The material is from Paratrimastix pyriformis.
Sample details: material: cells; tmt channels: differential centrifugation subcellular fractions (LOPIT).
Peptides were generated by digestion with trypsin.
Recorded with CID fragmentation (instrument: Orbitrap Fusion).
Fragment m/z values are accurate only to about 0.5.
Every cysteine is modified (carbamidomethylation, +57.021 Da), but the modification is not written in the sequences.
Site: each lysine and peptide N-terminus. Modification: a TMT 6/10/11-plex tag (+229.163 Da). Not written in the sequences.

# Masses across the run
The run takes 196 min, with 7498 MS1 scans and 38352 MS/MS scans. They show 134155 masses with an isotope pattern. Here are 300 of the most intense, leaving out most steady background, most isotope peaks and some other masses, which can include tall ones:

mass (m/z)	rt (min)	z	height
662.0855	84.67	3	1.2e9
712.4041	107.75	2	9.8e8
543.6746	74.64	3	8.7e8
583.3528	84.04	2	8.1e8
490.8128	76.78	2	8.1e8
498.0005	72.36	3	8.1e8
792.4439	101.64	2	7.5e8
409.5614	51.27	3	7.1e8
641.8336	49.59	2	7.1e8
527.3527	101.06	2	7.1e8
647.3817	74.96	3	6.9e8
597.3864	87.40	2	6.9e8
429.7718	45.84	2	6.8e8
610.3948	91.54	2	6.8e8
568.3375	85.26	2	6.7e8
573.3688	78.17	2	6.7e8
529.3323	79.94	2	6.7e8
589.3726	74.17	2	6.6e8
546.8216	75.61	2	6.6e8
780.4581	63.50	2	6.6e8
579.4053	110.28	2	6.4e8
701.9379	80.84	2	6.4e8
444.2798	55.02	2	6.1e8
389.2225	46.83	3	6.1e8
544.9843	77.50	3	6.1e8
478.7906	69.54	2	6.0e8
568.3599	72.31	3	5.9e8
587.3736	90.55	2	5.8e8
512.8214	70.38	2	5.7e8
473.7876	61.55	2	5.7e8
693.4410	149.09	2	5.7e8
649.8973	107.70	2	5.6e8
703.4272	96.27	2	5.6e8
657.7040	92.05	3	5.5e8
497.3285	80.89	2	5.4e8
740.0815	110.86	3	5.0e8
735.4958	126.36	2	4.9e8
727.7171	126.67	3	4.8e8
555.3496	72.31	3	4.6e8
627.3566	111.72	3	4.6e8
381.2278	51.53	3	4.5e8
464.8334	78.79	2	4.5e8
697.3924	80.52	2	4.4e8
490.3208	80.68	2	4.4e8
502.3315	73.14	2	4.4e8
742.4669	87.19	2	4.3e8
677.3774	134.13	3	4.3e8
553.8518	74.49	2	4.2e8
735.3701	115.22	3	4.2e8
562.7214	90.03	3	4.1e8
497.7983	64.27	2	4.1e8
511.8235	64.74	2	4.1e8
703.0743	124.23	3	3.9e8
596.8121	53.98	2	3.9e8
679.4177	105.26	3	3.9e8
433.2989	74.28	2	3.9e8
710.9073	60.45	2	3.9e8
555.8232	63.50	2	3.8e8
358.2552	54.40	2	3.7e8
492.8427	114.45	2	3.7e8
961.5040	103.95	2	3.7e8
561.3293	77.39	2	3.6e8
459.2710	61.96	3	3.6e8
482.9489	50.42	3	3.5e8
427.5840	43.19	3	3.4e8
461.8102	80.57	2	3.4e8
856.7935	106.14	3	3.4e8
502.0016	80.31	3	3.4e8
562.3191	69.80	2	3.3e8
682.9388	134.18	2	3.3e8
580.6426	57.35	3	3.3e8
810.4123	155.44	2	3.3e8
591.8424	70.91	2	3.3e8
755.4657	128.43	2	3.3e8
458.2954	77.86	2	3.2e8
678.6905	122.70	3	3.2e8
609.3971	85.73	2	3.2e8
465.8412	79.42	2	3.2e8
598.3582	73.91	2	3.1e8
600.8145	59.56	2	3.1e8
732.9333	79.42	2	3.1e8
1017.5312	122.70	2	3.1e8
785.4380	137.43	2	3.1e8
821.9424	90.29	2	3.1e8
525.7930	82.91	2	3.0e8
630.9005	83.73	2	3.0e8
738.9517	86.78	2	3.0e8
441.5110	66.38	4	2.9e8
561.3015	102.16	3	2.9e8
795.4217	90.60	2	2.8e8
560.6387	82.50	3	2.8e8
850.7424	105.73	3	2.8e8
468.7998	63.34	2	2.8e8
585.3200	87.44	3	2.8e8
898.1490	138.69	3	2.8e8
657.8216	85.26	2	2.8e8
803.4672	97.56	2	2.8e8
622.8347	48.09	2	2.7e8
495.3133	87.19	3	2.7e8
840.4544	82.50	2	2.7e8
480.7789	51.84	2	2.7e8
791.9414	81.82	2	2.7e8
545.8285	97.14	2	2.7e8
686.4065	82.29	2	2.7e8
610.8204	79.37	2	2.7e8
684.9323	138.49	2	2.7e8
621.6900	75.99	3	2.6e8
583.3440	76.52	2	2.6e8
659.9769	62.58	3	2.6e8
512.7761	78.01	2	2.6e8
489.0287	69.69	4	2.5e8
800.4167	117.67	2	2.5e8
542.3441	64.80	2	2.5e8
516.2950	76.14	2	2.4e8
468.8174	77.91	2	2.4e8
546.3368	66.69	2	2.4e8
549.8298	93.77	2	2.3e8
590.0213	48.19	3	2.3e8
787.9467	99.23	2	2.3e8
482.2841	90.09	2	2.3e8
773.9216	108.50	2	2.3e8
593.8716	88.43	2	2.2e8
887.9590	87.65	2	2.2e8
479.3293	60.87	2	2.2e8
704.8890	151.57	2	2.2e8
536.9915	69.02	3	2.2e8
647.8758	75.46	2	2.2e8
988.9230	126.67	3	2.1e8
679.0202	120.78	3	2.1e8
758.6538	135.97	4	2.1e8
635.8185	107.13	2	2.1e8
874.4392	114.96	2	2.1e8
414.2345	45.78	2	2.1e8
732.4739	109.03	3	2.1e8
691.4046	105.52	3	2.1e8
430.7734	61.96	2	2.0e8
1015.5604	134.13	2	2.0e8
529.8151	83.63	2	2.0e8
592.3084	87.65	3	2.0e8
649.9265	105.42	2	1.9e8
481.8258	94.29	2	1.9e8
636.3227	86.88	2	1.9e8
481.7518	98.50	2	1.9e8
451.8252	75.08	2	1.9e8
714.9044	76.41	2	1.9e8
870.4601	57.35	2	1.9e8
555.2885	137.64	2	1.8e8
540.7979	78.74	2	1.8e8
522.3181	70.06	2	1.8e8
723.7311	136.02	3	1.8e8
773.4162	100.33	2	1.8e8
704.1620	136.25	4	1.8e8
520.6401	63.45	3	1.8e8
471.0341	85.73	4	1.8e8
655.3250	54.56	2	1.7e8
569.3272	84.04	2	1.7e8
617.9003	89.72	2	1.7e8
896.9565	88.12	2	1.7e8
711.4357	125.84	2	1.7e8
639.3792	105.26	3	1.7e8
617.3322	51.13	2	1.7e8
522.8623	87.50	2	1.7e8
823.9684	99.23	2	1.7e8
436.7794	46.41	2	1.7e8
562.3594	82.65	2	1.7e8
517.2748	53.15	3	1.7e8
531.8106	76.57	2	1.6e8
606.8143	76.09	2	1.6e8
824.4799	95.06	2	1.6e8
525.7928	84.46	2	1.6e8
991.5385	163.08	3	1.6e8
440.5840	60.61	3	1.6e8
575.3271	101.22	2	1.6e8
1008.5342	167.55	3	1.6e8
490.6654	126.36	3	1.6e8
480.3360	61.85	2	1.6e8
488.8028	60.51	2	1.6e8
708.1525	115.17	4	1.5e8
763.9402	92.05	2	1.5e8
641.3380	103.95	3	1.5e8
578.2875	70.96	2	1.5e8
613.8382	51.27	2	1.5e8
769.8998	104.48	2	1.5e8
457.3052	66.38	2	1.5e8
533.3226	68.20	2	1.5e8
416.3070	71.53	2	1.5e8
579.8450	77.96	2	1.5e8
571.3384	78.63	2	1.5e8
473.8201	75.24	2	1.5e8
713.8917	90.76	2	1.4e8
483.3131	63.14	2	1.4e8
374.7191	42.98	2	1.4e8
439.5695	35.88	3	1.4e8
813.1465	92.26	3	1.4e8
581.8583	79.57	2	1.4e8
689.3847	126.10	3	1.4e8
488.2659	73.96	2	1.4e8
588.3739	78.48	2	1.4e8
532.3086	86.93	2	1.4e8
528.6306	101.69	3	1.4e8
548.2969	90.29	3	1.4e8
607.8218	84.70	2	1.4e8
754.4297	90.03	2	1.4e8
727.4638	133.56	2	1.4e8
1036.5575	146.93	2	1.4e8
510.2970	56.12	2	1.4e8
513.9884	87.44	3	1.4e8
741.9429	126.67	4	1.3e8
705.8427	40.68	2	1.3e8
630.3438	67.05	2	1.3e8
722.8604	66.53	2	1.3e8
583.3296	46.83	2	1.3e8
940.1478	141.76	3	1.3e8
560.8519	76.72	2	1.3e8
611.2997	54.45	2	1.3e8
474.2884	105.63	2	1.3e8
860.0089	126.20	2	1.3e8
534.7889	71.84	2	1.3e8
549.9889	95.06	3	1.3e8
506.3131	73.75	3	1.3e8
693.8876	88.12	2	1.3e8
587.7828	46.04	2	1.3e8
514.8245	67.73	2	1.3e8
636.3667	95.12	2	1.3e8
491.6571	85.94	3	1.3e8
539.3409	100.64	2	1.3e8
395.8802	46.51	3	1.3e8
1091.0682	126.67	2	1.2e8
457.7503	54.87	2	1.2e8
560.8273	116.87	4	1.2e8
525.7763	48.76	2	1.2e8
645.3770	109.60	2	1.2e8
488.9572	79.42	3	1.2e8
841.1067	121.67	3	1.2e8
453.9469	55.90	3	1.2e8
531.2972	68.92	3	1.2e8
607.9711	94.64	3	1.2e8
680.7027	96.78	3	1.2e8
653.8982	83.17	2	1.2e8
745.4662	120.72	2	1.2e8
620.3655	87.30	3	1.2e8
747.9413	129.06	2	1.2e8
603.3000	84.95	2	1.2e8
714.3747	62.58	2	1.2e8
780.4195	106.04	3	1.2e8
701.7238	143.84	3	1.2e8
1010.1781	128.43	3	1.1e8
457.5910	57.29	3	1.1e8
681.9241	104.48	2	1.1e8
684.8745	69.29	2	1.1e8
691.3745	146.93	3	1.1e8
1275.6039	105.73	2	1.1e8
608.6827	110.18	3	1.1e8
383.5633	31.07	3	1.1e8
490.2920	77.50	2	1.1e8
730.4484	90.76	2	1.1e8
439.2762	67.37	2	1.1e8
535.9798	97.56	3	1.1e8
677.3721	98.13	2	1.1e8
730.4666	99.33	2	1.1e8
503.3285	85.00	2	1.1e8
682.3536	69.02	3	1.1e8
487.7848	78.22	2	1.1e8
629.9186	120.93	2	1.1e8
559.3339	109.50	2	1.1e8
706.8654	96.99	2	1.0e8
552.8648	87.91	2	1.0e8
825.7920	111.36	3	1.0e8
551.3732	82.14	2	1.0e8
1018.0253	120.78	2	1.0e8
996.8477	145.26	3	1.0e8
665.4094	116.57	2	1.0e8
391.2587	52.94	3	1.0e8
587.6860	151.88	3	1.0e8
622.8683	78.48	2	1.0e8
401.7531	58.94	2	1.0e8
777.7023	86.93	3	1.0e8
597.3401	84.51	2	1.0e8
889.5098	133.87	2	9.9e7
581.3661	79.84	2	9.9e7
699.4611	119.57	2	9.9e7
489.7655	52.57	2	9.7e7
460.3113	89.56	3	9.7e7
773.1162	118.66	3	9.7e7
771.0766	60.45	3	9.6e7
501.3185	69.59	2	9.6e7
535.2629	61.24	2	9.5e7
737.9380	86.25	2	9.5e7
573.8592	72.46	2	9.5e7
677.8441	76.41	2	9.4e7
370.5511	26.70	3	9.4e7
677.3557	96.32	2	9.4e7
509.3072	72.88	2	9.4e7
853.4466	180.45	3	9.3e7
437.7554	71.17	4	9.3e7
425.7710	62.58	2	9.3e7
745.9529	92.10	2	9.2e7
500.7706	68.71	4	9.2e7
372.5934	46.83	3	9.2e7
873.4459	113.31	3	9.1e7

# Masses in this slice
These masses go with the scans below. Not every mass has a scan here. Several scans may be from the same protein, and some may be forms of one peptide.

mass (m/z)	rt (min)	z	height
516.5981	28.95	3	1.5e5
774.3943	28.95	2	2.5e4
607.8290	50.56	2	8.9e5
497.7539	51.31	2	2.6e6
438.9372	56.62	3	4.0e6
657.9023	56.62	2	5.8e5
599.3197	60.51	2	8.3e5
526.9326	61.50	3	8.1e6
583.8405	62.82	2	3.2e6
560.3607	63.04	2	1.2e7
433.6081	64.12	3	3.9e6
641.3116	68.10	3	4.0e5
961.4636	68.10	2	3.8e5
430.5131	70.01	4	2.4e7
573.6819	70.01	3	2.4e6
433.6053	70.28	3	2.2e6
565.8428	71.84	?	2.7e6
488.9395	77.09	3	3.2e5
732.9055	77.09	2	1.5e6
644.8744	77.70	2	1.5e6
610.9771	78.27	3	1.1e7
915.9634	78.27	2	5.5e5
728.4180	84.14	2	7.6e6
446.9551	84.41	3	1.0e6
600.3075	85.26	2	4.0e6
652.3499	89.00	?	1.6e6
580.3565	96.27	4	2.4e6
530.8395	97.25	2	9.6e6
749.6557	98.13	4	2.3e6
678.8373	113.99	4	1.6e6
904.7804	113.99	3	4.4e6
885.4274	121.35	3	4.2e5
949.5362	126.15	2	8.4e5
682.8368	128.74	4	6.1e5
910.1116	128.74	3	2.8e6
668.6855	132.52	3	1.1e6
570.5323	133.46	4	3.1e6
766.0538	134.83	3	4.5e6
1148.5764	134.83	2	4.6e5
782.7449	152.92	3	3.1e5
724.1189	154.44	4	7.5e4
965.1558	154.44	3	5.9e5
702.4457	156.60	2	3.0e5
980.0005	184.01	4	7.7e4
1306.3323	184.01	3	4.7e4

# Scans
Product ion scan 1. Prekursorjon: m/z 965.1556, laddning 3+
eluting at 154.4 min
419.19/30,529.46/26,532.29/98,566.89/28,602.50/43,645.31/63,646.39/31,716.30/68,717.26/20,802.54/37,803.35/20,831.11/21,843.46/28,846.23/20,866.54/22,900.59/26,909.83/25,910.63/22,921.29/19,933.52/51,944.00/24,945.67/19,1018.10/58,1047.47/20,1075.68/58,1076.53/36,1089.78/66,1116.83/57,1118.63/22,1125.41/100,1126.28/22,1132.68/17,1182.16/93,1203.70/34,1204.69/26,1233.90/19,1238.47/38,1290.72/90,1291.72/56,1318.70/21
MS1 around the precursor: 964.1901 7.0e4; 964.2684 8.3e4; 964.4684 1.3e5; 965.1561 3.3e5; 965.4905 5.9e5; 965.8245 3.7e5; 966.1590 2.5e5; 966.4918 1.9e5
Proposed peptides:
1) LMATNTTLGADN(+0.98)GIGDAM(+15.99)ALAILEDR | 95%
Fragment assignments: 1125.41: b21^2, 532.29: y4, 1290.72: y12, 716.30: y6, 1089.78: b20^2, 645.31: y5, 1075.68: b8, 1291.72: y12 isotope, 1238.47: b23^2, 802.54: b14^2, 1076.53: b8 isotope, 1203.70: b10, 419.19: y3, 566.89: b9^2, 843.46: b6-H2O, 1204.69: b10 isotope, 900.59: y8, 909.83: y18^2, 1118.63: y10, 831.11: b15^2, 1318.70: b11, 717.26: y6 isotope, 1047.47: y9, 846.23: y16^2, 1132.68: b9

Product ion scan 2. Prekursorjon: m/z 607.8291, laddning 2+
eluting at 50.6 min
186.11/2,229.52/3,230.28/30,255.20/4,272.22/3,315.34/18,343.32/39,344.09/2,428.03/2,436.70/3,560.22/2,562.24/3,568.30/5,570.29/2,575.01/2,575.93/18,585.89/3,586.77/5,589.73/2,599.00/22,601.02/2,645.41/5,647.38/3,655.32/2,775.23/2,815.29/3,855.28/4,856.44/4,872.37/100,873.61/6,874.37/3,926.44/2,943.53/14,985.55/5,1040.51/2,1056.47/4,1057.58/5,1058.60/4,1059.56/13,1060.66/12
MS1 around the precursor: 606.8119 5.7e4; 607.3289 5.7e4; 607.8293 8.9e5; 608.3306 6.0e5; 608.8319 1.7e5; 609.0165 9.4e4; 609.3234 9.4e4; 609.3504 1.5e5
Proposed peptides:
1) LPQSCQPR | 99%
Fragment assignments: 872.37: y7, 343.32: b1, 599.00: p-H2O^2, 315.34: a1, 943.53: b6, 568.30: b3, 255.20: y2-NH3, 272.22: y2, 647.38: y5, 436.70: y7^2, 926.44: b6-NH3, 1040.51: b7, 655.32: b4

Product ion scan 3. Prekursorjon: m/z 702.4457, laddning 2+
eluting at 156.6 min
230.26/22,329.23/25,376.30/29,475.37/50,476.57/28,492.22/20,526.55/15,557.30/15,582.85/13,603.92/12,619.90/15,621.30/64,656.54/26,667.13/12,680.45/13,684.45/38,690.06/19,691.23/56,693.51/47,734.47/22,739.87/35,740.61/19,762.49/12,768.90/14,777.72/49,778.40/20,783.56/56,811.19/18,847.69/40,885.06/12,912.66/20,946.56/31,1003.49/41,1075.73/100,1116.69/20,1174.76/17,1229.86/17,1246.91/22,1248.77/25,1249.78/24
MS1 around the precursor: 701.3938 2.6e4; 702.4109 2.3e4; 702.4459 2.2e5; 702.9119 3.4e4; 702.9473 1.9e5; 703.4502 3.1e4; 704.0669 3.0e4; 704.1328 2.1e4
Proposed peptides:
1) VYELLVGIIR | 99%
Fragment assignments: 1075.73: y9, 621.30: b3, 783.56: y7, 693.51: p-H2O^2, 1003.49: b7, 847.69: b5, 946.56: b6, 329.23: b1, 734.47: b4, 1116.69: b8, 912.66: y8, 492.22: b2, 1229.86: b9, 557.30: y5

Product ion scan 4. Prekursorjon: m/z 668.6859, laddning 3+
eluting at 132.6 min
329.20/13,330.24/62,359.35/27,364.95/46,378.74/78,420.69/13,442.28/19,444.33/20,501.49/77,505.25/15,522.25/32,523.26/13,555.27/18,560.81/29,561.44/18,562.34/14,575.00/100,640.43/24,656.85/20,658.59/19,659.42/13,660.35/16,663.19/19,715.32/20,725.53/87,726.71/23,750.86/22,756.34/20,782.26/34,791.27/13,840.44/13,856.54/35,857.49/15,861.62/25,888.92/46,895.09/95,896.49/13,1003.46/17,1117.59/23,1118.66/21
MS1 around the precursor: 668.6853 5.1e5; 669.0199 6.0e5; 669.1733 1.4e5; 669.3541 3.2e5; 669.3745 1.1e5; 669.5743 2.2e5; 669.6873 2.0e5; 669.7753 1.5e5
Proposed peptides:
1) EYPHMNFMGLLIGPR | 99%
Fragment assignments: 575.00: b7^2, 725.53: b10^2 or y7, 378.74: b4^2, 501.49: b6^2, 856.54: y8, 782.26: b11^2, 522.25: b2, 359.35: b1, 640.43: b8^2, 1117.59: y10, 1118.66: y10 isotope, 756.34: b4, 444.33: b5^2, 442.28: y4, 555.27: y5, 1003.46: y9, 857.49: y8 isotope, 329.20: y3, 523.26: b2 isotope

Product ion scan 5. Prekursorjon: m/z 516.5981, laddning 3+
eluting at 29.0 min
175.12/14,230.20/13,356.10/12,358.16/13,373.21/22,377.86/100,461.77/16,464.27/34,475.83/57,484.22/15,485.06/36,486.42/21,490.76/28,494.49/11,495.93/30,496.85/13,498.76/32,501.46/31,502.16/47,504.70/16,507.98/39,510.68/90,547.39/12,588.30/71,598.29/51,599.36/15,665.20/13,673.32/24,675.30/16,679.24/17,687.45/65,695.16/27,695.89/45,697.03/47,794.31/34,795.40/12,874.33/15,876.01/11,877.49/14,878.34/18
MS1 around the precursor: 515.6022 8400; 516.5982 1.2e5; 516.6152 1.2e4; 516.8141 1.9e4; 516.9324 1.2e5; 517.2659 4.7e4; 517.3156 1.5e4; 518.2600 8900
Proposed peptides:
1) TCTSDRPQPTR | 99%
Fragment assignments: 377.86: y6^2, 510.68: p-H2O^3, 588.30: b8^2, 687.45: b10^2, 475.83: b6^2, 598.29: y5, 794.31: b5, 373.21: y3, 679.24: b4, 484.22: y4-NH3, 599.36: y5 isotope, 175.12: y1, 356.10: y3-NH3, 795.40: b5 isotope

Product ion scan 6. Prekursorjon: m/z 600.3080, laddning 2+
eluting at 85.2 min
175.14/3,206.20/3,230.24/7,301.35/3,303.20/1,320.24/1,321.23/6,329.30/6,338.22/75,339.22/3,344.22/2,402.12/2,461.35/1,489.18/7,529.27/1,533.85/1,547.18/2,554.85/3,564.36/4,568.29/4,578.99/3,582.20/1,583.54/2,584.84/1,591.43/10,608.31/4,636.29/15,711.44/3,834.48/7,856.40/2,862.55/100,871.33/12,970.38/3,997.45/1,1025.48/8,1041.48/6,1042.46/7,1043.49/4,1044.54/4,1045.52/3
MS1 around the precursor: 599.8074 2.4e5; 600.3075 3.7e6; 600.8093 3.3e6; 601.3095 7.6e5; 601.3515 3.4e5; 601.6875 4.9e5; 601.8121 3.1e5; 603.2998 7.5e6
Proposed peptides:
1) VCFPEYR | 98%
Fragment assignments: 862.55: b5, 338.22: y2, 636.29: b3, 871.33: y6, 591.43: p-H2O^2, 1025.48: b6, 834.48: a5, 489.18: b2, 321.23: y2-NH3, 329.30: b1, 564.36: y4, 608.31: a3, 301.35: a1, 711.44: y5, 175.14: y1, 547.18: y4-NH3, 320.24: y2-H2O, 461.35: a2

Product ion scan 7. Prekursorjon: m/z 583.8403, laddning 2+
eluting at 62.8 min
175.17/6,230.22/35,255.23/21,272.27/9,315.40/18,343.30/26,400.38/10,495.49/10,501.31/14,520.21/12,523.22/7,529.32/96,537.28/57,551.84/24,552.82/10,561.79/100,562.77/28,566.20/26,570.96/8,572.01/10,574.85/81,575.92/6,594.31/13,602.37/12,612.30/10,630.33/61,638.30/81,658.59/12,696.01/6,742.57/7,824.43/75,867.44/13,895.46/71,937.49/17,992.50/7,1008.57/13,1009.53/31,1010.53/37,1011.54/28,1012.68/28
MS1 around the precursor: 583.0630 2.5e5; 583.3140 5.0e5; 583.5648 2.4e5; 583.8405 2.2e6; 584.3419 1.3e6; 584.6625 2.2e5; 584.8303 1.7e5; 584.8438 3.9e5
Proposed peptides:
1) LGETPPAPR | 99%
Fragment assignments: 529.32: b3, 574.85: p-H2O^2, 638.30: y6, 824.43: y8, 895.46: b7, 630.33: b4, 537.28: y5, 343.30: b1 or y3, 501.31: a3, 867.44: a7, 520.21: y5-NH3, 602.37: a4, 400.38: b2, 612.30: b4-H2O, 272.27: y2, 992.50: b8, 175.17: y1

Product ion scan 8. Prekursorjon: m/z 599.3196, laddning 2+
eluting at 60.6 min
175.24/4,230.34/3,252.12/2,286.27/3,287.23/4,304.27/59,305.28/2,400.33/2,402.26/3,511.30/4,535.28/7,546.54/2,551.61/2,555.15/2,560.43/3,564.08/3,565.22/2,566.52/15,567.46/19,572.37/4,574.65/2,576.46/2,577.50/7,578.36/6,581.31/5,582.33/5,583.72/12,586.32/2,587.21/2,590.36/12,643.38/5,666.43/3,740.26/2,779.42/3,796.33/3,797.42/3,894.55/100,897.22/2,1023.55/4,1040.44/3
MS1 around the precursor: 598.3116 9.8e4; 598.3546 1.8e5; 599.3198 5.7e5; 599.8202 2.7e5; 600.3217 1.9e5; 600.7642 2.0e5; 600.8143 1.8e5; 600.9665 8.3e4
Proposed peptides:
1) ATYTLDER | 95%
Fragment assignments: 894.55: b6, 304.27: y2, 590.36: p-H2O^2, 287.23: y2-NH3, 1023.55: b7, 175.24: y1, 666.43: b4, 286.27: y2-H2O

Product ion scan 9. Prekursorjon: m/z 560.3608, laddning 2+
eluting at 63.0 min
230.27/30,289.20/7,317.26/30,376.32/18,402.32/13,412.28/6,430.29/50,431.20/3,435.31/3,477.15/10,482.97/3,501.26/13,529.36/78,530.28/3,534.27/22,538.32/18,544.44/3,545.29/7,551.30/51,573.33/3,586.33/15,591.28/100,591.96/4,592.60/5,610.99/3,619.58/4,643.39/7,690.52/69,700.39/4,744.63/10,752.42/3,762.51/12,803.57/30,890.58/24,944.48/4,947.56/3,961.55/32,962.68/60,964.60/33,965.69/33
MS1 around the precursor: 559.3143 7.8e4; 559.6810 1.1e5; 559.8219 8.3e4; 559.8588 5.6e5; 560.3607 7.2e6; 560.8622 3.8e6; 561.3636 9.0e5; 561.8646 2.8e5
Proposed peptides:
1) SLVGGTK | 99%
Fragment assignments: 591.28: y4, 529.36: b3, 690.52: y5, 551.30: p-H2O^2, 430.29: b2, 317.26: b1, 803.57: y6, 534.27: y3, 376.32: y1, 586.33: b4, 501.26: a3, 402.32: a2, 744.63: b6, 477.15: y2, 643.39: b5, 289.20: a1, 412.28: b2-H2O, 530.28: b3 isotope, 431.20: b2 isotope, 573.33: y4-H2O

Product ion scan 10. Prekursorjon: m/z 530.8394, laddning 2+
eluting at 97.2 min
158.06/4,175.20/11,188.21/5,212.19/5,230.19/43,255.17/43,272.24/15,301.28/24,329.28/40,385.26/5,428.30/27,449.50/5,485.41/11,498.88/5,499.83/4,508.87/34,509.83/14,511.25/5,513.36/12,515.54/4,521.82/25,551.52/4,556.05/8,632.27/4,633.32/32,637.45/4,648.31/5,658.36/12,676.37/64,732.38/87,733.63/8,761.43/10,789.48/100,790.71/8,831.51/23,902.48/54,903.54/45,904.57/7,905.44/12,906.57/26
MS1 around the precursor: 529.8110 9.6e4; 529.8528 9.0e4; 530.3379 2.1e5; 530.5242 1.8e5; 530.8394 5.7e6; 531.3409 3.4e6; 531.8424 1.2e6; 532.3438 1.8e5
Proposed peptides:
1) VVTFIPR | 98%
Fragment assignments: 789.48: b5, 732.38: y6, 676.37: b4, 255.17: y2-NH3, 329.28: b1, 633.32: y5, 428.30: b2, 521.82: p-H2O^2, 301.28: a1, 272.24: y2, 658.36: b4-H2O, 175.20: y1, 511.25: b3-H2O, 385.26: y3, 158.06: y1-NH3

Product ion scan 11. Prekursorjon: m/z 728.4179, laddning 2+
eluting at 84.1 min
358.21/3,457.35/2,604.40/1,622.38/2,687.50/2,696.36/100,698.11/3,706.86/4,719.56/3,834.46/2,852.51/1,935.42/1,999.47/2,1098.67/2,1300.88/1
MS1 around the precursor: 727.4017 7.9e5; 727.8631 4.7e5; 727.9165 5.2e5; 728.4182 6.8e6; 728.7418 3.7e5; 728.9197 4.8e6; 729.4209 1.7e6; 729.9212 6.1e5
Proposed peptides:
1) QVFTEVM(+15.99)K | 90%
Fragment assignments: 719.56: p-H2O^2, 358.21: b1, 457.35: b2, 999.47: y6, 687.50: b4-H2O, 1098.67: y7, 622.38: y3, 852.51: y5

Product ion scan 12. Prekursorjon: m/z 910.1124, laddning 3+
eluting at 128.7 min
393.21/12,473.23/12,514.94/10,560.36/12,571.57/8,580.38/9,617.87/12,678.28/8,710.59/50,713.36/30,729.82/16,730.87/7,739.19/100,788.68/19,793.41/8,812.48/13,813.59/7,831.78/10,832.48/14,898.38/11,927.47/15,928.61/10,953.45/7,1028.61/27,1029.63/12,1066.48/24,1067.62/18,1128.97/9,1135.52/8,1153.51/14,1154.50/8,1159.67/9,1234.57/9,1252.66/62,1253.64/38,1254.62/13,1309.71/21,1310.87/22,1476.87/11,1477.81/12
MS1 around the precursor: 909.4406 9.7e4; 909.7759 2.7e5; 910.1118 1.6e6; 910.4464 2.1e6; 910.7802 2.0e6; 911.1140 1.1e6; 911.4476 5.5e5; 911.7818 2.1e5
Proposed peptides:
1) YPGMDCISVGPYMTDVH(+15.99)SPK | 95%
Fragment assignments: 739.19: y11^2, 1252.66: b9, 710.59: y10^2, 1253.64: b9 isotope, 713.36: y4, 1028.61: y7, 1066.48: b7, 1309.71: b10, 788.68: y12^2, 1067.62: b7 isotope, 729.82: y11-H2O^2, 927.47: y6, 1153.51: b8, 812.48: y5, 1477.81: y11 isotope, 393.21: b1, 560.36: y3, 473.23: y2, 1029.63: y7 isotope, 1476.87: y11, 928.61: y6 isotope, 514.94: y7^2, 831.78: y13^2, 1234.57: b9-H2O, 1128.97: b18^2, 580.38: y8^2, 1159.67: y8, 1154.50: b8 isotope, 1135.52: b8-H2O, 793.41: b5, 678.28: b4, 953.45: b6, 813.59: y5 isotope

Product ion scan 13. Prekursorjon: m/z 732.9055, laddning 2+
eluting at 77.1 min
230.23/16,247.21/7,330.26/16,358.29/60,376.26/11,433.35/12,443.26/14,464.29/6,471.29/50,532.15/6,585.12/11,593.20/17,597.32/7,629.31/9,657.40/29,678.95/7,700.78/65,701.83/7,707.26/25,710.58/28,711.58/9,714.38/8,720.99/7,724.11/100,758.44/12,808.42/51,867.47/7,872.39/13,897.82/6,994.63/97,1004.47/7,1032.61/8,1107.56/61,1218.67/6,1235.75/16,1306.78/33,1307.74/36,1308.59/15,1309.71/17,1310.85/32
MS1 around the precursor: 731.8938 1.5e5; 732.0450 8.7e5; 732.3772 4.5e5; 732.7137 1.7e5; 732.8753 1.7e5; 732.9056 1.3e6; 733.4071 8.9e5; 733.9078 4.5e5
Proposed peptides:
1) QIWTNCGK | 99%
Fragment assignments: 724.11: p-H2O^2, 994.63: y6, 1107.56: y7, 358.29: b1 or y1-H2O, 808.42: y5, 471.29: b2, 657.40: b3, 707.26: y4, 593.20: y3, 330.26: a1, 443.26: a2, 872.39: b5, 433.35: y2, 758.44: b4, 376.26: y1, 629.31: a3, 1032.61: b6, 1004.47: a6

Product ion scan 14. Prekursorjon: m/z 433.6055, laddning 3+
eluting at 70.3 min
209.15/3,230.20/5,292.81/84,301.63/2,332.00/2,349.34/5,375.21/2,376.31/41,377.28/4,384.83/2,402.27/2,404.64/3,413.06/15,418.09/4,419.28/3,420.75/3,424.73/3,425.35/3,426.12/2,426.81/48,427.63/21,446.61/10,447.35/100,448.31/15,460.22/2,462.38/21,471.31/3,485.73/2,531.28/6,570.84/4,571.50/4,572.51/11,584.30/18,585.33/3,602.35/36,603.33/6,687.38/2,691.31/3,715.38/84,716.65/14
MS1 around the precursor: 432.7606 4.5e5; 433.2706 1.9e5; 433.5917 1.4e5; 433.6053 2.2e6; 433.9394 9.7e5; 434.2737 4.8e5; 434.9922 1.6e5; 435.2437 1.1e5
Proposed peptides:
1) VMAALHAK | 99%
Fragment assignments: 447.35: y2, 715.38: b5, 292.81: b4-H2O^2 or y3^2, 426.81: b6^2, 376.31: y1, 602.35: b4, 462.38: b7^2, 584.30: y3 or b4-H2O, 448.31: y2 isotope, 603.33: b4 isotope, 531.28: b3, 377.28: y1 isotope, 301.63: b4^2, 384.83: y5^2, 460.22: b2

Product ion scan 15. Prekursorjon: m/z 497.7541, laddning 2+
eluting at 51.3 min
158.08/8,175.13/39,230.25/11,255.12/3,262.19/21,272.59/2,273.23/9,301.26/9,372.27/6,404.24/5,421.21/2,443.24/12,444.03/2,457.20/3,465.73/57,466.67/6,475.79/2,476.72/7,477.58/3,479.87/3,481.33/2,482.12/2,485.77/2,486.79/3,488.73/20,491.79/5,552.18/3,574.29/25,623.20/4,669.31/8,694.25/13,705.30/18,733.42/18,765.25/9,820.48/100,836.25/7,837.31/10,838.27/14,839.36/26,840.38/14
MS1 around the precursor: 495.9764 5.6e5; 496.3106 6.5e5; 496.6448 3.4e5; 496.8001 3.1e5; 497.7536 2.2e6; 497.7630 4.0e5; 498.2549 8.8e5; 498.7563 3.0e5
Proposed peptides:
1) AAAMMDR | 99%
Fragment assignments: 820.48: b6, 175.13: y1, 574.29: b4, 488.73: p-H2O^2, 705.30: b5, 694.25: y6, 443.24: b3, 301.26: b1, 273.23: a1, 158.08: y1-NH3, 372.27: b2, 404.24: y3-NH3, 623.20: y5, 552.18: y4, 421.21: y3

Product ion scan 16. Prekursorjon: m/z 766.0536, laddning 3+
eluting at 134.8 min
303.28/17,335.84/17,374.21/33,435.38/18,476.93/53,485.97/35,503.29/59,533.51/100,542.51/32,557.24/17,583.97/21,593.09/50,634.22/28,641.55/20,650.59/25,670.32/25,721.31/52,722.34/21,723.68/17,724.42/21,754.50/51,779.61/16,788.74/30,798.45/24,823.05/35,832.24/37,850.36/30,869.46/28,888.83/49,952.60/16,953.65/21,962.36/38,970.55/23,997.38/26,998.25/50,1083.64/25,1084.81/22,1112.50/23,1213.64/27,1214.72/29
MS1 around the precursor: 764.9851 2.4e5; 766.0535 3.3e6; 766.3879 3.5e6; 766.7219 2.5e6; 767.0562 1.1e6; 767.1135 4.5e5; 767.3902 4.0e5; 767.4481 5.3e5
Proposed peptides:
1) VGGNIQATLTDFESMEAQR | 99%
Fragment assignments: 533.51: b9-H2O^2, 503.29: y4, 721.31: y6, 593.09: b10^2, 962.36: b16^2, 832.24: b14^2, 485.97: b8^2, 823.05: b14-H2O^2, 374.21: y3, 542.51: b9^2, 788.74: b13^2, 850.36: y7, 634.22: y5, 869.46: b7, 1213.64: y10, 997.38: y8, 650.59: b11^2, 670.32: b5, 1083.64: b9, 798.45: b6, 1112.50: y9, 970.55: b8, 722.34: y6 isotope, 583.97: b10-H2O^2, 641.55: b11-H2O^2, 435.38: b7^2, 557.24: b4 or y9^2, 723.68: b12^2, 335.84: b5^2, 303.28: y2, 952.60: b8-H2O, 779.61: b13-H2O^2

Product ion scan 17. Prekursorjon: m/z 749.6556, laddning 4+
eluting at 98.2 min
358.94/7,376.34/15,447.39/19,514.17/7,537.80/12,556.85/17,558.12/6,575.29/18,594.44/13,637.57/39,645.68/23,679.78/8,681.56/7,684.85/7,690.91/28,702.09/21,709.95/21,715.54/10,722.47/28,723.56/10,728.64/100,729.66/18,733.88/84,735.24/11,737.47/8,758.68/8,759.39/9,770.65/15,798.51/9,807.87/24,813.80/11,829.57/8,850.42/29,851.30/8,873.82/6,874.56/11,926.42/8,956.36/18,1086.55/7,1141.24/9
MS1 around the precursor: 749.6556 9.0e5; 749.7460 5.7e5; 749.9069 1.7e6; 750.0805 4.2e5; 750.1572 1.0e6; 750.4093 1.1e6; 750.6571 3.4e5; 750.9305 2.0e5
Proposed peptides:
1) KEPEIYAIHAGLECGM(+15.99)FQAK | 99%
Fragment assignments: 728.64: y17^3 or y11^2, 637.57: b13^3, 690.91: b14^3, 722.47: y4, 807.87: b17^3, 645.68: b7^2, 709.95: b15^3, 702.09: b8^2, 447.39: y2, 575.29: y3, 556.85: b11^3, 376.34: y1, 770.65: b9^2, 594.44: b12^3, 537.80: b10^3, 723.56: y4 isotope, 926.42: y6, 1086.55: y7, 358.94: b2^2

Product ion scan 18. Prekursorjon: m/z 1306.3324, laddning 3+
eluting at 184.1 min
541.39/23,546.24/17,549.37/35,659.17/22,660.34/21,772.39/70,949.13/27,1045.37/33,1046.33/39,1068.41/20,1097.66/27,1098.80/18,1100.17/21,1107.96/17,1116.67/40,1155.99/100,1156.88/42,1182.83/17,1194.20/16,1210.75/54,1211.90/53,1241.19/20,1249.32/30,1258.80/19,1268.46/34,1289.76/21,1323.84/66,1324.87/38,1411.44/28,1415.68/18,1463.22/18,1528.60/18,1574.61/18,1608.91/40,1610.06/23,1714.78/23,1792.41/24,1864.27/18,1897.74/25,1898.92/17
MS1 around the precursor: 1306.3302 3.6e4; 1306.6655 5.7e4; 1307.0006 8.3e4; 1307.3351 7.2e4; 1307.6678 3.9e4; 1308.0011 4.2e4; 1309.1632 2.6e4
Proposed peptides:
1) VCGLLPVELLPGMPWEGPVDLDALAMNCVSHAAR | 90%
Fragment assignments: 772.39: b5, 1323.84: b10, 1210.75: b9, 1608.91: b13, 1116.67: y10, 1324.87: b10 isotope, 549.37: b8^2, 1045.37: y9, 1249.32: y23^2, 1097.66: b8, 949.13: y18^2, 1610.06: b13 isotope, 541.39: y5, 1714.78: y32^2, 659.17: b4, 1415.68: y13, 1098.80: b8 isotope, 1528.60: y14, 1182.83: a9, 546.24: b3

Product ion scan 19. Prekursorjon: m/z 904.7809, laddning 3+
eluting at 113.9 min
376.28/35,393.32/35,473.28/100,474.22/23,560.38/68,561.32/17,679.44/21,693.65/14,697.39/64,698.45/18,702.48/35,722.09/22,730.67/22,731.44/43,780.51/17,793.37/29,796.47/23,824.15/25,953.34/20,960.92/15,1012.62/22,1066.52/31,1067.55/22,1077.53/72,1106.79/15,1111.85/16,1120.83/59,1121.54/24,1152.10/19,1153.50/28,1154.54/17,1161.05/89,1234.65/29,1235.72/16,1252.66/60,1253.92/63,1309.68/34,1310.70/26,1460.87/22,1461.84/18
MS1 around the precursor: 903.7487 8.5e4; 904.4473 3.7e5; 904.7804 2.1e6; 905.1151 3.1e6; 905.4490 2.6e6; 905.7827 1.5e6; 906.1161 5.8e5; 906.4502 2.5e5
Relative to scan 12, this peptide measures about 15.99 Da lighter. The peaks in common include scan 12's b5, b6, b7, b8, b9, b10, y2 and y3. Shifted by that mass, divided by the ion's charge: scan 12's b18^2 to 1120.83, y4 to 697.39, y5 to 796.47, y7 to 1012.62, y10^2 to 702.48.
Proposed peptides:
1) YPGMDCISVGPYMTDVHSPK | 99%
Fragment assignments: 473.28: y2, 1161.05: y19^2, 560.38: y3, 697.39: y4, 1252.66: b9, 1120.83: b18^2, 376.28: y1, 702.48: y10^2, 393.32: b1, 1309.68: b10, 1066.52: b7, 1234.65: b9-H2O, 793.37: b5, 1153.50: b8, 1310.70: b10 isotope, 824.15: y13^2, 474.22: y2 isotope, 796.47: y5, 1067.55: b7 isotope, 1012.62: y7, 722.09: y11-H2O^2, 730.67: y11^2, 1460.87: y11, 679.44: y4-H2O, 953.34: b6, 698.45: y4 isotope, 1461.84: y11 isotope, 780.51: y12^2, 561.32: y3 isotope, 1154.54: b8 isotope, 1235.72: b9-H2O isotope, 1111.85: y18^2 or b18-H2O^2, 960.92: y15^2

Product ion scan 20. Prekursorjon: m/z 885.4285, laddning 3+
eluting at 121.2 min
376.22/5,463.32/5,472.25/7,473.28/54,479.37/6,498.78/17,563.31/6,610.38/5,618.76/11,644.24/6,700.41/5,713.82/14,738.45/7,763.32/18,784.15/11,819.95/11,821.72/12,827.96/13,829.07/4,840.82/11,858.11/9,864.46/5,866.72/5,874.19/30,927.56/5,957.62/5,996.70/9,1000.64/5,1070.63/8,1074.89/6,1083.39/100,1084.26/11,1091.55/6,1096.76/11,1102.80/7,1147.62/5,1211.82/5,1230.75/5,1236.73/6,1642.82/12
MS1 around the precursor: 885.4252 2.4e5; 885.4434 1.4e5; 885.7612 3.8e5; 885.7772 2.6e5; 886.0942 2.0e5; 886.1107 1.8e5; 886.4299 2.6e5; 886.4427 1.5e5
Proposed peptides:
1) DQAGQEVLCYNFDFQM(+15.99)SK | 99%
Fragment assignments: 1083.39: y16-NH3^2, 473.28: b2, 827.96: b12^2, 1096.76: b16^2, 784.15: y10-H2O^2, 840.82: y11-H2O^2 or y11-NH3^2, 1070.63: b8, 738.45: y4, 1091.55: y16^2, 479.37: b7^2, 1000.64: y6, 1147.62: y7, 957.62: b7, 463.32: y2, 610.38: y3, 1230.75: b9, 376.22: y1

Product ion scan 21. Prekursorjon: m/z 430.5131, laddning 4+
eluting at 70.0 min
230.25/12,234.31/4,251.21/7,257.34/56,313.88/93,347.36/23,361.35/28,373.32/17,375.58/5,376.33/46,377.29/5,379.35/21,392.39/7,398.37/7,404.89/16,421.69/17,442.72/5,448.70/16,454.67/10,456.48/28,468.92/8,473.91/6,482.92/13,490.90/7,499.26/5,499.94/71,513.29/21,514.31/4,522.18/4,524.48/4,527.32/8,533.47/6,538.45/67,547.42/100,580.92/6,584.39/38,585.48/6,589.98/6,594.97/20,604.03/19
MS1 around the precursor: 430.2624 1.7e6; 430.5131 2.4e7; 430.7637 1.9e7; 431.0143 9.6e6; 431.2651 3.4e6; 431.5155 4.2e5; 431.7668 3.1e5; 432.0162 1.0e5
Proposed peptides:
1) LLAGHSGVEIHK | 99%
Fragment assignments: 547.42: b9^2, 313.88: y3^2, 499.94: y7^2, 538.45: b9-H2O^2, 257.34: y2^2, 376.33: y1, 584.39: b4, 361.35: b5^2, 456.48: y6^2 or b2, 513.29: y2, 379.35: y8^3, 594.97: b10-H2O^2, 604.03: b10^2, 404.89: b6^2, 448.70: b11^3, 482.92: b8^2, 527.32: b3, 585.48: b4 isotope, 377.29: y1 isotope, 514.31: y2 isotope

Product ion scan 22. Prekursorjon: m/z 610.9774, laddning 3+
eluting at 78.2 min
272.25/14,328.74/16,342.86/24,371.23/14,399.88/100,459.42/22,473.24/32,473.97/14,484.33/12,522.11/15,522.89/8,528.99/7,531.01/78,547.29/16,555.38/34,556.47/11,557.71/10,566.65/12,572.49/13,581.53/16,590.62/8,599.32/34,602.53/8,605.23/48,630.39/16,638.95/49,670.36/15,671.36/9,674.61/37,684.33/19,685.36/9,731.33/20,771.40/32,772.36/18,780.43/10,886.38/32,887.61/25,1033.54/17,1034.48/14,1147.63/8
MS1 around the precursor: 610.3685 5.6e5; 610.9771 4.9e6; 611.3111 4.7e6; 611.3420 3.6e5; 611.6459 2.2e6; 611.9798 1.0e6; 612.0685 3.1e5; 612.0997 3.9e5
Proposed peptides:
1) ESTHNFDTDALVPR | 99%
Fragment assignments: 399.88: b5^2, 531.01: b7^2, 638.95: b9^2, 605.23: p-H2O^3, 674.61: b10^2, 555.38: y5, 886.38: y8, 473.24: b6^2, 771.40: y7, 342.86: b4^2, 731.33: b11^2, 684.33: b4, 772.36: y7 isotope, 1033.54: y9, 581.53: b8^2, 547.29: b3, 670.36: y6, 272.25: y2, 1034.48: y9 isotope, 371.23: y3, 572.49: b8-H2O^2, 484.33: y4, 556.47: y5 isotope, 780.43: b12^2 or b5-H2O, 685.36: b4 isotope, 1147.63: y10

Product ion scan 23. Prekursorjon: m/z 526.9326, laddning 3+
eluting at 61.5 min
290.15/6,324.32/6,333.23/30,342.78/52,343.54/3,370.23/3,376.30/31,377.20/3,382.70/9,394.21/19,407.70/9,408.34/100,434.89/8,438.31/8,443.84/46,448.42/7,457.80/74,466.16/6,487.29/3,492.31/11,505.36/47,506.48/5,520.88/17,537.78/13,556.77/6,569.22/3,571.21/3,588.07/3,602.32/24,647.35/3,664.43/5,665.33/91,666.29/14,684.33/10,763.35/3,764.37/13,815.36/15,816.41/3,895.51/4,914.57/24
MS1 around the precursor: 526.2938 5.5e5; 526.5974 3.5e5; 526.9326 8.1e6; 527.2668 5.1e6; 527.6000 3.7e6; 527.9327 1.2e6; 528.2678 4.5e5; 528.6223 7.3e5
Proposed peptides:
1) AHMDMVCEK | 99%
Fragment assignments: 408.34: b5^2, 665.33: y3, 457.80: b6^2, 342.78: b4^2, 505.36: y2, 376.30: y1, 333.23: y3^2, 602.32: b8^2, 914.57: b6, 520.88: p-H2O^3, 815.36: b5, 666.29: y3 isotope, 764.37: y4, 537.78: b7^2, 684.33: b4, 382.70: y4^2, 438.31: b2, 448.42: y5^2, 506.48: y2 isotope, 895.51: y5, 816.41: b5 isotope, 647.35: y3-H2O, 571.21: y7^2, 377.20: y1 isotope, 569.22: b3, 487.29: y2-H2O

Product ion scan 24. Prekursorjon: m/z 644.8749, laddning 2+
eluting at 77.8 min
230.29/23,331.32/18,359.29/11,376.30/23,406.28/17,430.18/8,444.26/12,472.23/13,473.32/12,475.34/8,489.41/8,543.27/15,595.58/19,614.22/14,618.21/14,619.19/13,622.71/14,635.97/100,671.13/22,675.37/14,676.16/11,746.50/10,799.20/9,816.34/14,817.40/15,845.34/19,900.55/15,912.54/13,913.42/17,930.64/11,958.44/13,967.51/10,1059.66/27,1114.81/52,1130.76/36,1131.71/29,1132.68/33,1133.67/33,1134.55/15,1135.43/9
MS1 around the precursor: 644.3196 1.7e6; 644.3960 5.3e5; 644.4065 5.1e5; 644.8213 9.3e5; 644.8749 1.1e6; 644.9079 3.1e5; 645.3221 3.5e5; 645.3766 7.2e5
Proposed peptides:
1) TLGLQSAVDR | 98%
Fragment assignments: 635.97: p-H2O^2, 1114.81: b9, 845.34: y8, 331.32: b1, 900.55: b7, 675.37: y6, 614.22: b4, 958.44: y9, 444.26: b2

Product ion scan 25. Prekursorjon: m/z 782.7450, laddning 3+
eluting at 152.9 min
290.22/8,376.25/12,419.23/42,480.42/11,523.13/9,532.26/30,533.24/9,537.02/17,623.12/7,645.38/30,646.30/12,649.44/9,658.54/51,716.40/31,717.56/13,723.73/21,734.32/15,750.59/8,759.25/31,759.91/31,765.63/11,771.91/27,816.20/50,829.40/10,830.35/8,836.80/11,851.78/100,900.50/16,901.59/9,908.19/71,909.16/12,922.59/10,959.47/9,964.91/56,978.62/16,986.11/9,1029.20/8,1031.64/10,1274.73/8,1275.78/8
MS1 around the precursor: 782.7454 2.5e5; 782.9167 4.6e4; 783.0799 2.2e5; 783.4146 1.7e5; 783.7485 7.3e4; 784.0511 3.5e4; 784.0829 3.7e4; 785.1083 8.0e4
Relative to scan 1, the neutral mass is about 547.23 Da lighter. The peaks in common include scan 1's y3, y4, y5, y6 and y8. Moved by the same mass, divided by the ion's charge: that scan's b20^2 to 816.20 (b15^2 here), b21^2 to 851.78 (b16^2 here), b23^2 to 964.91 (b18^2 here).
Proposed peptides:
1) TTLGADNGIGDAMALAILEDR | 99%
Fragment assignments: 851.78: b16^2, 908.19: b17^2, 964.91: b18^2, 658.54: b12^2, 816.20: b15^2, 419.23: y3, 716.40: y6, 759.25: b14^2, 532.26: y4, 645.38: y5, 723.73: b13^2, 537.02: b9^2, 900.50: y8, 717.56: y6 isotope, 646.30: y5 isotope, 480.42: b8^2, 829.40: y7, 1031.64: y9, 649.44: b12-H2O^2, 533.24: y4 isotope, 959.47: b8, 1274.73: y12, 290.22: y2, 1029.20: b19^2, 1275.78: y12 isotope, 750.59: b14-H2O^2, 623.12: b11^2

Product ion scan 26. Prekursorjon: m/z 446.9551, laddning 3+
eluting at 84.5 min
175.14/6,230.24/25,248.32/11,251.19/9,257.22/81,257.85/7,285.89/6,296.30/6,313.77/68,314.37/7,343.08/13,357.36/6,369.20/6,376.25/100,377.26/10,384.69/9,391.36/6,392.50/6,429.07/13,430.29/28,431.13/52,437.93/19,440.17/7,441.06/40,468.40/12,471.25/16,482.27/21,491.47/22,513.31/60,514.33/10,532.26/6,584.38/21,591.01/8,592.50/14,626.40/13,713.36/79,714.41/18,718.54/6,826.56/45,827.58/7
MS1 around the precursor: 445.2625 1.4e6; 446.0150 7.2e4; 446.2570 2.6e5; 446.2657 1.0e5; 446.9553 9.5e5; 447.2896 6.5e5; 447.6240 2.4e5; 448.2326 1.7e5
Proposed peptides:
1) IQLELHK | 99%
Fragment assignments: 376.25: y1, 257.22: y2^2, 713.36: b4, 313.77: y3^2, 513.31: y2, 826.56: b5, 441.06: p-H2O^3, 482.27: b6^2, 584.38: b3, 714.41: b4 isotope, 471.25: b2, 626.40: y3, 343.08: b1, 514.33: y2 isotope, 377.26: y1 isotope, 827.58: b5 isotope, 369.20: y4-H2O^2, 357.36: b4^2

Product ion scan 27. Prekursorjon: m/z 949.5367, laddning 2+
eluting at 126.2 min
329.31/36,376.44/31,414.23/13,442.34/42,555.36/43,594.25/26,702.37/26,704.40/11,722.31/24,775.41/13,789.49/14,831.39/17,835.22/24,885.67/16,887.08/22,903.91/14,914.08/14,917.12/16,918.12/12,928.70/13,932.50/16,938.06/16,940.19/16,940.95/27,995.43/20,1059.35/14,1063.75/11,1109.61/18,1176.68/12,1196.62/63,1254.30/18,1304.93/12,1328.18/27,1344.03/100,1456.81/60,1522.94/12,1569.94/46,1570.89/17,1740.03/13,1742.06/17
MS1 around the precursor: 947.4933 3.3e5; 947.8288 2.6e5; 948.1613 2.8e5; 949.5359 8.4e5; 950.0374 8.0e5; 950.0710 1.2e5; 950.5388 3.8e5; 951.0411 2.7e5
Proposed peptides:
1) VIIFSNCIQSMK | 99%
Fragment assignments: 1344.03: y9, 1196.62: y8, 1456.81: y10, 1569.94: y11, 555.36: b3, 442.34: b2, 329.31: b1, 376.44: y1, 594.25: y3, 702.37: b4, 835.22: y5, 722.31: y4, 995.43: y6, 1109.61: y7, 1570.89: y11 isotope, 885.67: b6-H2O, 789.49: b5, 414.23: a2, 1304.93: b9, 1522.94: b11, 1176.68: b8, 1063.75: b7, 704.40: y4-H2O

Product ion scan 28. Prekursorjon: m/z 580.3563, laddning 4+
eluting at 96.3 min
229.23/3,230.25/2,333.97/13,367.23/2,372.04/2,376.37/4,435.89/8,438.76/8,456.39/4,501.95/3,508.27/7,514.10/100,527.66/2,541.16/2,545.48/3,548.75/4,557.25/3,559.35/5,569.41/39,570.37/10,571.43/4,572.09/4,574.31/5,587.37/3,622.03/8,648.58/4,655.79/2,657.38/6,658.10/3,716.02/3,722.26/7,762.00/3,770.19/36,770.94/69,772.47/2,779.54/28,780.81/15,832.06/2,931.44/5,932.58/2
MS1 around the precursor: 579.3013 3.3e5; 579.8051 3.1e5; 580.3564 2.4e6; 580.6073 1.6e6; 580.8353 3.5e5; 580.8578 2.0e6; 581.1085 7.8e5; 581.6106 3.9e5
Proposed peptides:
1) LLIPIPEAENEHKK | 99%
Fragment assignments: 514.10: y9^3, 569.41: b3, 770.19: y9^2, 779.54: b5, 333.97: b4^2, 570.37: b3 isotope, 435.89: y3^2, 657.38: y7^2, 456.39: b2, 376.37: y1

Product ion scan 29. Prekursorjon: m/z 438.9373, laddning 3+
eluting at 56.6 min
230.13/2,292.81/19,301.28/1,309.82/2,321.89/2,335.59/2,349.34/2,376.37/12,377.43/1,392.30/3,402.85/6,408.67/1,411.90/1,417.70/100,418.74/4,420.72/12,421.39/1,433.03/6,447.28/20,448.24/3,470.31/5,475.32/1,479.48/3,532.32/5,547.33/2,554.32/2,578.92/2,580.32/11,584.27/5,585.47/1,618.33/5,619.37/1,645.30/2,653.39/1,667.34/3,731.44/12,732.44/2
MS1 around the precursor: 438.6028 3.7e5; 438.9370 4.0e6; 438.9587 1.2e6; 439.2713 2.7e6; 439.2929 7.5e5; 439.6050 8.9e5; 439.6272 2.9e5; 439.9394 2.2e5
Against scan 14, the neutral mass is about 16.00 Da heavier. Shared peaks include that scan's y2. Moved by the same mass, divided by the ion's charge: scan 14's b3 to 547.33, b4 to 618.33, b5 to 731.44, b7^2 to 470.31.
Proposed peptides:
1) VM(+15.99)AALHAK | 99%
Fragment assignments: 447.28: y2, 292.81: y3^2, 731.44: b5, 420.72: y6^2, 376.37: y1 or y5-NH3^2, 584.27: y3, 618.33: b4, 470.31: b7^2, 547.33: b3, 732.44: b5 isotope, 349.34: y4^2, 619.37: b4 isotope

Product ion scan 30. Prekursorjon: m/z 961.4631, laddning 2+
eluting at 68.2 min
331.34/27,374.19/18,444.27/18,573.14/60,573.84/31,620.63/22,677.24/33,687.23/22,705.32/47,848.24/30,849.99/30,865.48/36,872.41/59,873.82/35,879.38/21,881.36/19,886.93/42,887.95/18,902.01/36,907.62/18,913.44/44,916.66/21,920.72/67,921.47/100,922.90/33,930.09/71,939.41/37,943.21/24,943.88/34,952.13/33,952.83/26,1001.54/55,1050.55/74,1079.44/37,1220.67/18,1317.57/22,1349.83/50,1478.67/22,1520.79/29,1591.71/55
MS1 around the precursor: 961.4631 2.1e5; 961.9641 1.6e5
Proposed peptides:
1) TASSESEEPSDELGVR | 99%
Fragment assignments: 921.47: b7, 1050.55: b8, 573.14: y5, 872.41: y8, 1591.71: y15, 1001.54: y9, 1349.83: b11, 705.32: b5, 952.13: p-H2O^2, 1520.79: y14, 331.34: y3 or b1, 687.23: b5-H2O, 1478.67: b12, 374.19: a2, 444.27: y4

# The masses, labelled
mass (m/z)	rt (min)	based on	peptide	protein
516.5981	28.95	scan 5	TCTSDRPQPTR	Phospholipase D3 (A0ABQ8U7I6)
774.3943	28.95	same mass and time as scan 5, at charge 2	TCTSDRPQPTR	Phospholipase D3 (A0ABQ8U7I6)
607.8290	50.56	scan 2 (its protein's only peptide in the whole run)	LPQSCQPR	SHSP domain-containing protein (A0ABQ8UES4) (rests on one peptide)
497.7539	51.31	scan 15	AAAMMDR	Viral life cyclerelated protein (A0ABQ8UIS8)
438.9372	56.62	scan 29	VM(+15.99)AALHAK	Aminoacyl-histidine dipeptidase (A0ABQ8UIW2)
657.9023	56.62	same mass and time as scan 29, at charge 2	VM(+15.99)AALHAK	Aminoacyl-histidine dipeptidase (A0ABQ8UIW2)
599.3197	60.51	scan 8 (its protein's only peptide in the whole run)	ATYTLDER	Flagellar associated protein (A0ABQ8UAC4) (rests on one peptide)
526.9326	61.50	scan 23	AHMDMVCEK	Aminoacyl-histidine dipeptidase (A0ABQ8UIW2)
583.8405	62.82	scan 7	LGETPPAPR	Viral life cyclerelated protein (A0ABQ8UIS8)
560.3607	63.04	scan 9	SLVGGTK	Aminoacyl-histidine dipeptidase (A0ABQ8UIW2)
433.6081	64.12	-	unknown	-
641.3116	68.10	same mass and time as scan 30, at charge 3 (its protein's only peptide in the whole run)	TASSESEEPSDELGVR	KATNA1 (rests on one peptide)
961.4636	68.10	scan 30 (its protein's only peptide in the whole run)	TASSESEEPSDELGVR	KATNA1 (rests on one peptide)
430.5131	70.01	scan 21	LLAGHSGVEIHK	Aminoacyl-histidine dipeptidase (A0ABQ8UIW2)
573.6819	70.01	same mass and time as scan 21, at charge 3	LLAGHSGVEIHK	Aminoacyl-histidine dipeptidase (A0ABQ8UIW2)
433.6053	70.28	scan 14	VMAALHAK	Aminoacyl-histidine dipeptidase (A0ABQ8UIW2)
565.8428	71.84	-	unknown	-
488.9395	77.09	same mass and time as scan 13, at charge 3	QIWTNCGK	Phospholipid transfer protein (A0ABQ8U8S9)
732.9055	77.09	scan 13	QIWTNCGK	Phospholipid transfer protein (A0ABQ8U8S9)
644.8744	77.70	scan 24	TLGLQSAVDR	Aminoacyl-histidine dipeptidase (A0ABQ8UIW2)
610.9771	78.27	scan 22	ESTHNFDTDALVPR	Aminoacyl-histidine dipeptidase (A0ABQ8UIW2)
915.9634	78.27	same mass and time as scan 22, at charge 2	ESTHNFDTDALVPR	Aminoacyl-histidine dipeptidase (A0ABQ8UIW2)
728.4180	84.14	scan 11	QVFTEVM(+15.99)K	Aminoacyl-histidine dipeptidase (A0ABQ8UIW2)
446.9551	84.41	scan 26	IQLELHK	Aminoacyl-histidine dipeptidase (A0ABQ8UIW2)
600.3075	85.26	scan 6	VCFPEYR	Guanine nucleotide-binding protein alpha-1 subunit (A0ABQ8URP4)
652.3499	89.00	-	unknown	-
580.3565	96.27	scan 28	LLIPIPEAENEHKK	Branchpoint-bridging protein (A0ABQ8UMD6)
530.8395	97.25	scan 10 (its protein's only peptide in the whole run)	VVTFIPR	CDP-alcohol phosphatidyltransferase (A0ABQ8V1H3) (rests on one peptide)
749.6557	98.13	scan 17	KEPEIYAIHAGLECGM(+15.99)FQAK	Aminoacyl-histidine dipeptidase (A0ABQ8UIW2)
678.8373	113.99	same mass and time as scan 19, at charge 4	YPGMDCISVGPYMTDVHSPK	Aminoacyl-histidine dipeptidase (A0ABQ8UIW2)
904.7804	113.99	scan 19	YPGMDCISVGPYMTDVHSPK	Aminoacyl-histidine dipeptidase (A0ABQ8UIW2)
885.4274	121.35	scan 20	DQAGQEVLCYNFDFQM(+15.99)SK	Phospholipid transfer protein (A0ABQ8U8S9)
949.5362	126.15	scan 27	VIIFSNCIQSMK	Guanine nucleotide-binding protein alpha-1 subunit (A0ABQ8URP4)
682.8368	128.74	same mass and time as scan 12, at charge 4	YPGMDCISVGPYMTDVH(+15.99)SPK	Aminoacyl-histidine dipeptidase (A0ABQ8UIW2)
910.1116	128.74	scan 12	YPGMDCISVGPYMTDVH(+15.99)SPK	Aminoacyl-histidine dipeptidase (A0ABQ8UIW2)
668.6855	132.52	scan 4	EYPHMNFMGLLIGPR	Branchpoint-bridging protein (A0ABQ8UMD6)
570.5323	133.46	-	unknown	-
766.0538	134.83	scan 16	VGGNIQATLTDFESMEAQR	Phospholipase D3 (A0ABQ8U7I6)
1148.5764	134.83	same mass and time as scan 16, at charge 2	VGGNIQATLTDFESMEAQR	Phospholipase D3 (A0ABQ8U7I6)
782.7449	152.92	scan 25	TTLGADNGIGDAMALAILEDR	Aminoacyl-histidine dipeptidase (A0ABQ8UIW2)
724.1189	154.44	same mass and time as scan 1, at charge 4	LMATNTTLGADN(+0.98)GIGDAM(+15.99)ALAILEDR	Aminoacyl-histidine dipeptidase (A0ABQ8UIW2)
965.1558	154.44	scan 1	LMATNTTLGADN(+0.98)GIGDAM(+15.99)ALAILEDR	Aminoacyl-histidine dipeptidase (A0ABQ8UIW2)
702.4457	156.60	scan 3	VYELLVGIIR	Aminoacyl-histidine dipeptidase (A0ABQ8UIW2)
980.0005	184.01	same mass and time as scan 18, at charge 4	VCGLLPVELLPGMPWEGPVDLDALAMNCVSHAAR	Viral life cyclerelated protein (A0ABQ8UIS8)
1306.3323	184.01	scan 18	VCGLLPVELLPGMPWEGPVDLDALAMNCVSHAAR	Viral life cyclerelated protein (A0ABQ8UIS8)

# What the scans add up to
- Scans 1, 3, 9, 11, 12, 14, 17, 19, 21, 22, 23, 24, 25, 26 and 29: 13 peptides of Aminoacyl-histidine dipeptidase (PAPYR_4967, A0ABQ8UIW2). These scans cover residues 48-57, 81-89, 92-105, 113-138, 210-228, 256-262, 284-291, 427-474 and 485-494 of its 497 residues.
- Scans 4 and 28: 2 peptides of Branchpoint-bridging protein (PAPYR_5399, A0ABQ8UMD6). These scans cover residues 152-166 and 230-243 of its 482 residues.
- Scans 5 and 16: 2 peptides of Phospholipase D3 (PAPYR_9771, A0ABQ8U7I6). These scans cover residues 308-318 and 535-553 of its 778 residues.
- Scans 6 and 27: 2 peptides of Guanine nucleotide-binding protein alpha-1 subunit (PAPYR_2574, A0ABQ8URP4). These scans cover residues 75-86 and 264-270 of its 332 residues.
- Scans 7, 15 and 18: 3 peptides of Viral life cyclerelated protein (PAPYR_4930, A0ABQ8UIS8). These scans cover residues 302-335, 452-458 and 777-785 of its 1254 residues.
- Scans 13 and 20: 2 peptides of Phospholipid transfer protein (PAPYR_11687, A0ABQ8U8S9). These scans cover residues 23-30 and 130-147 of its 147 residues.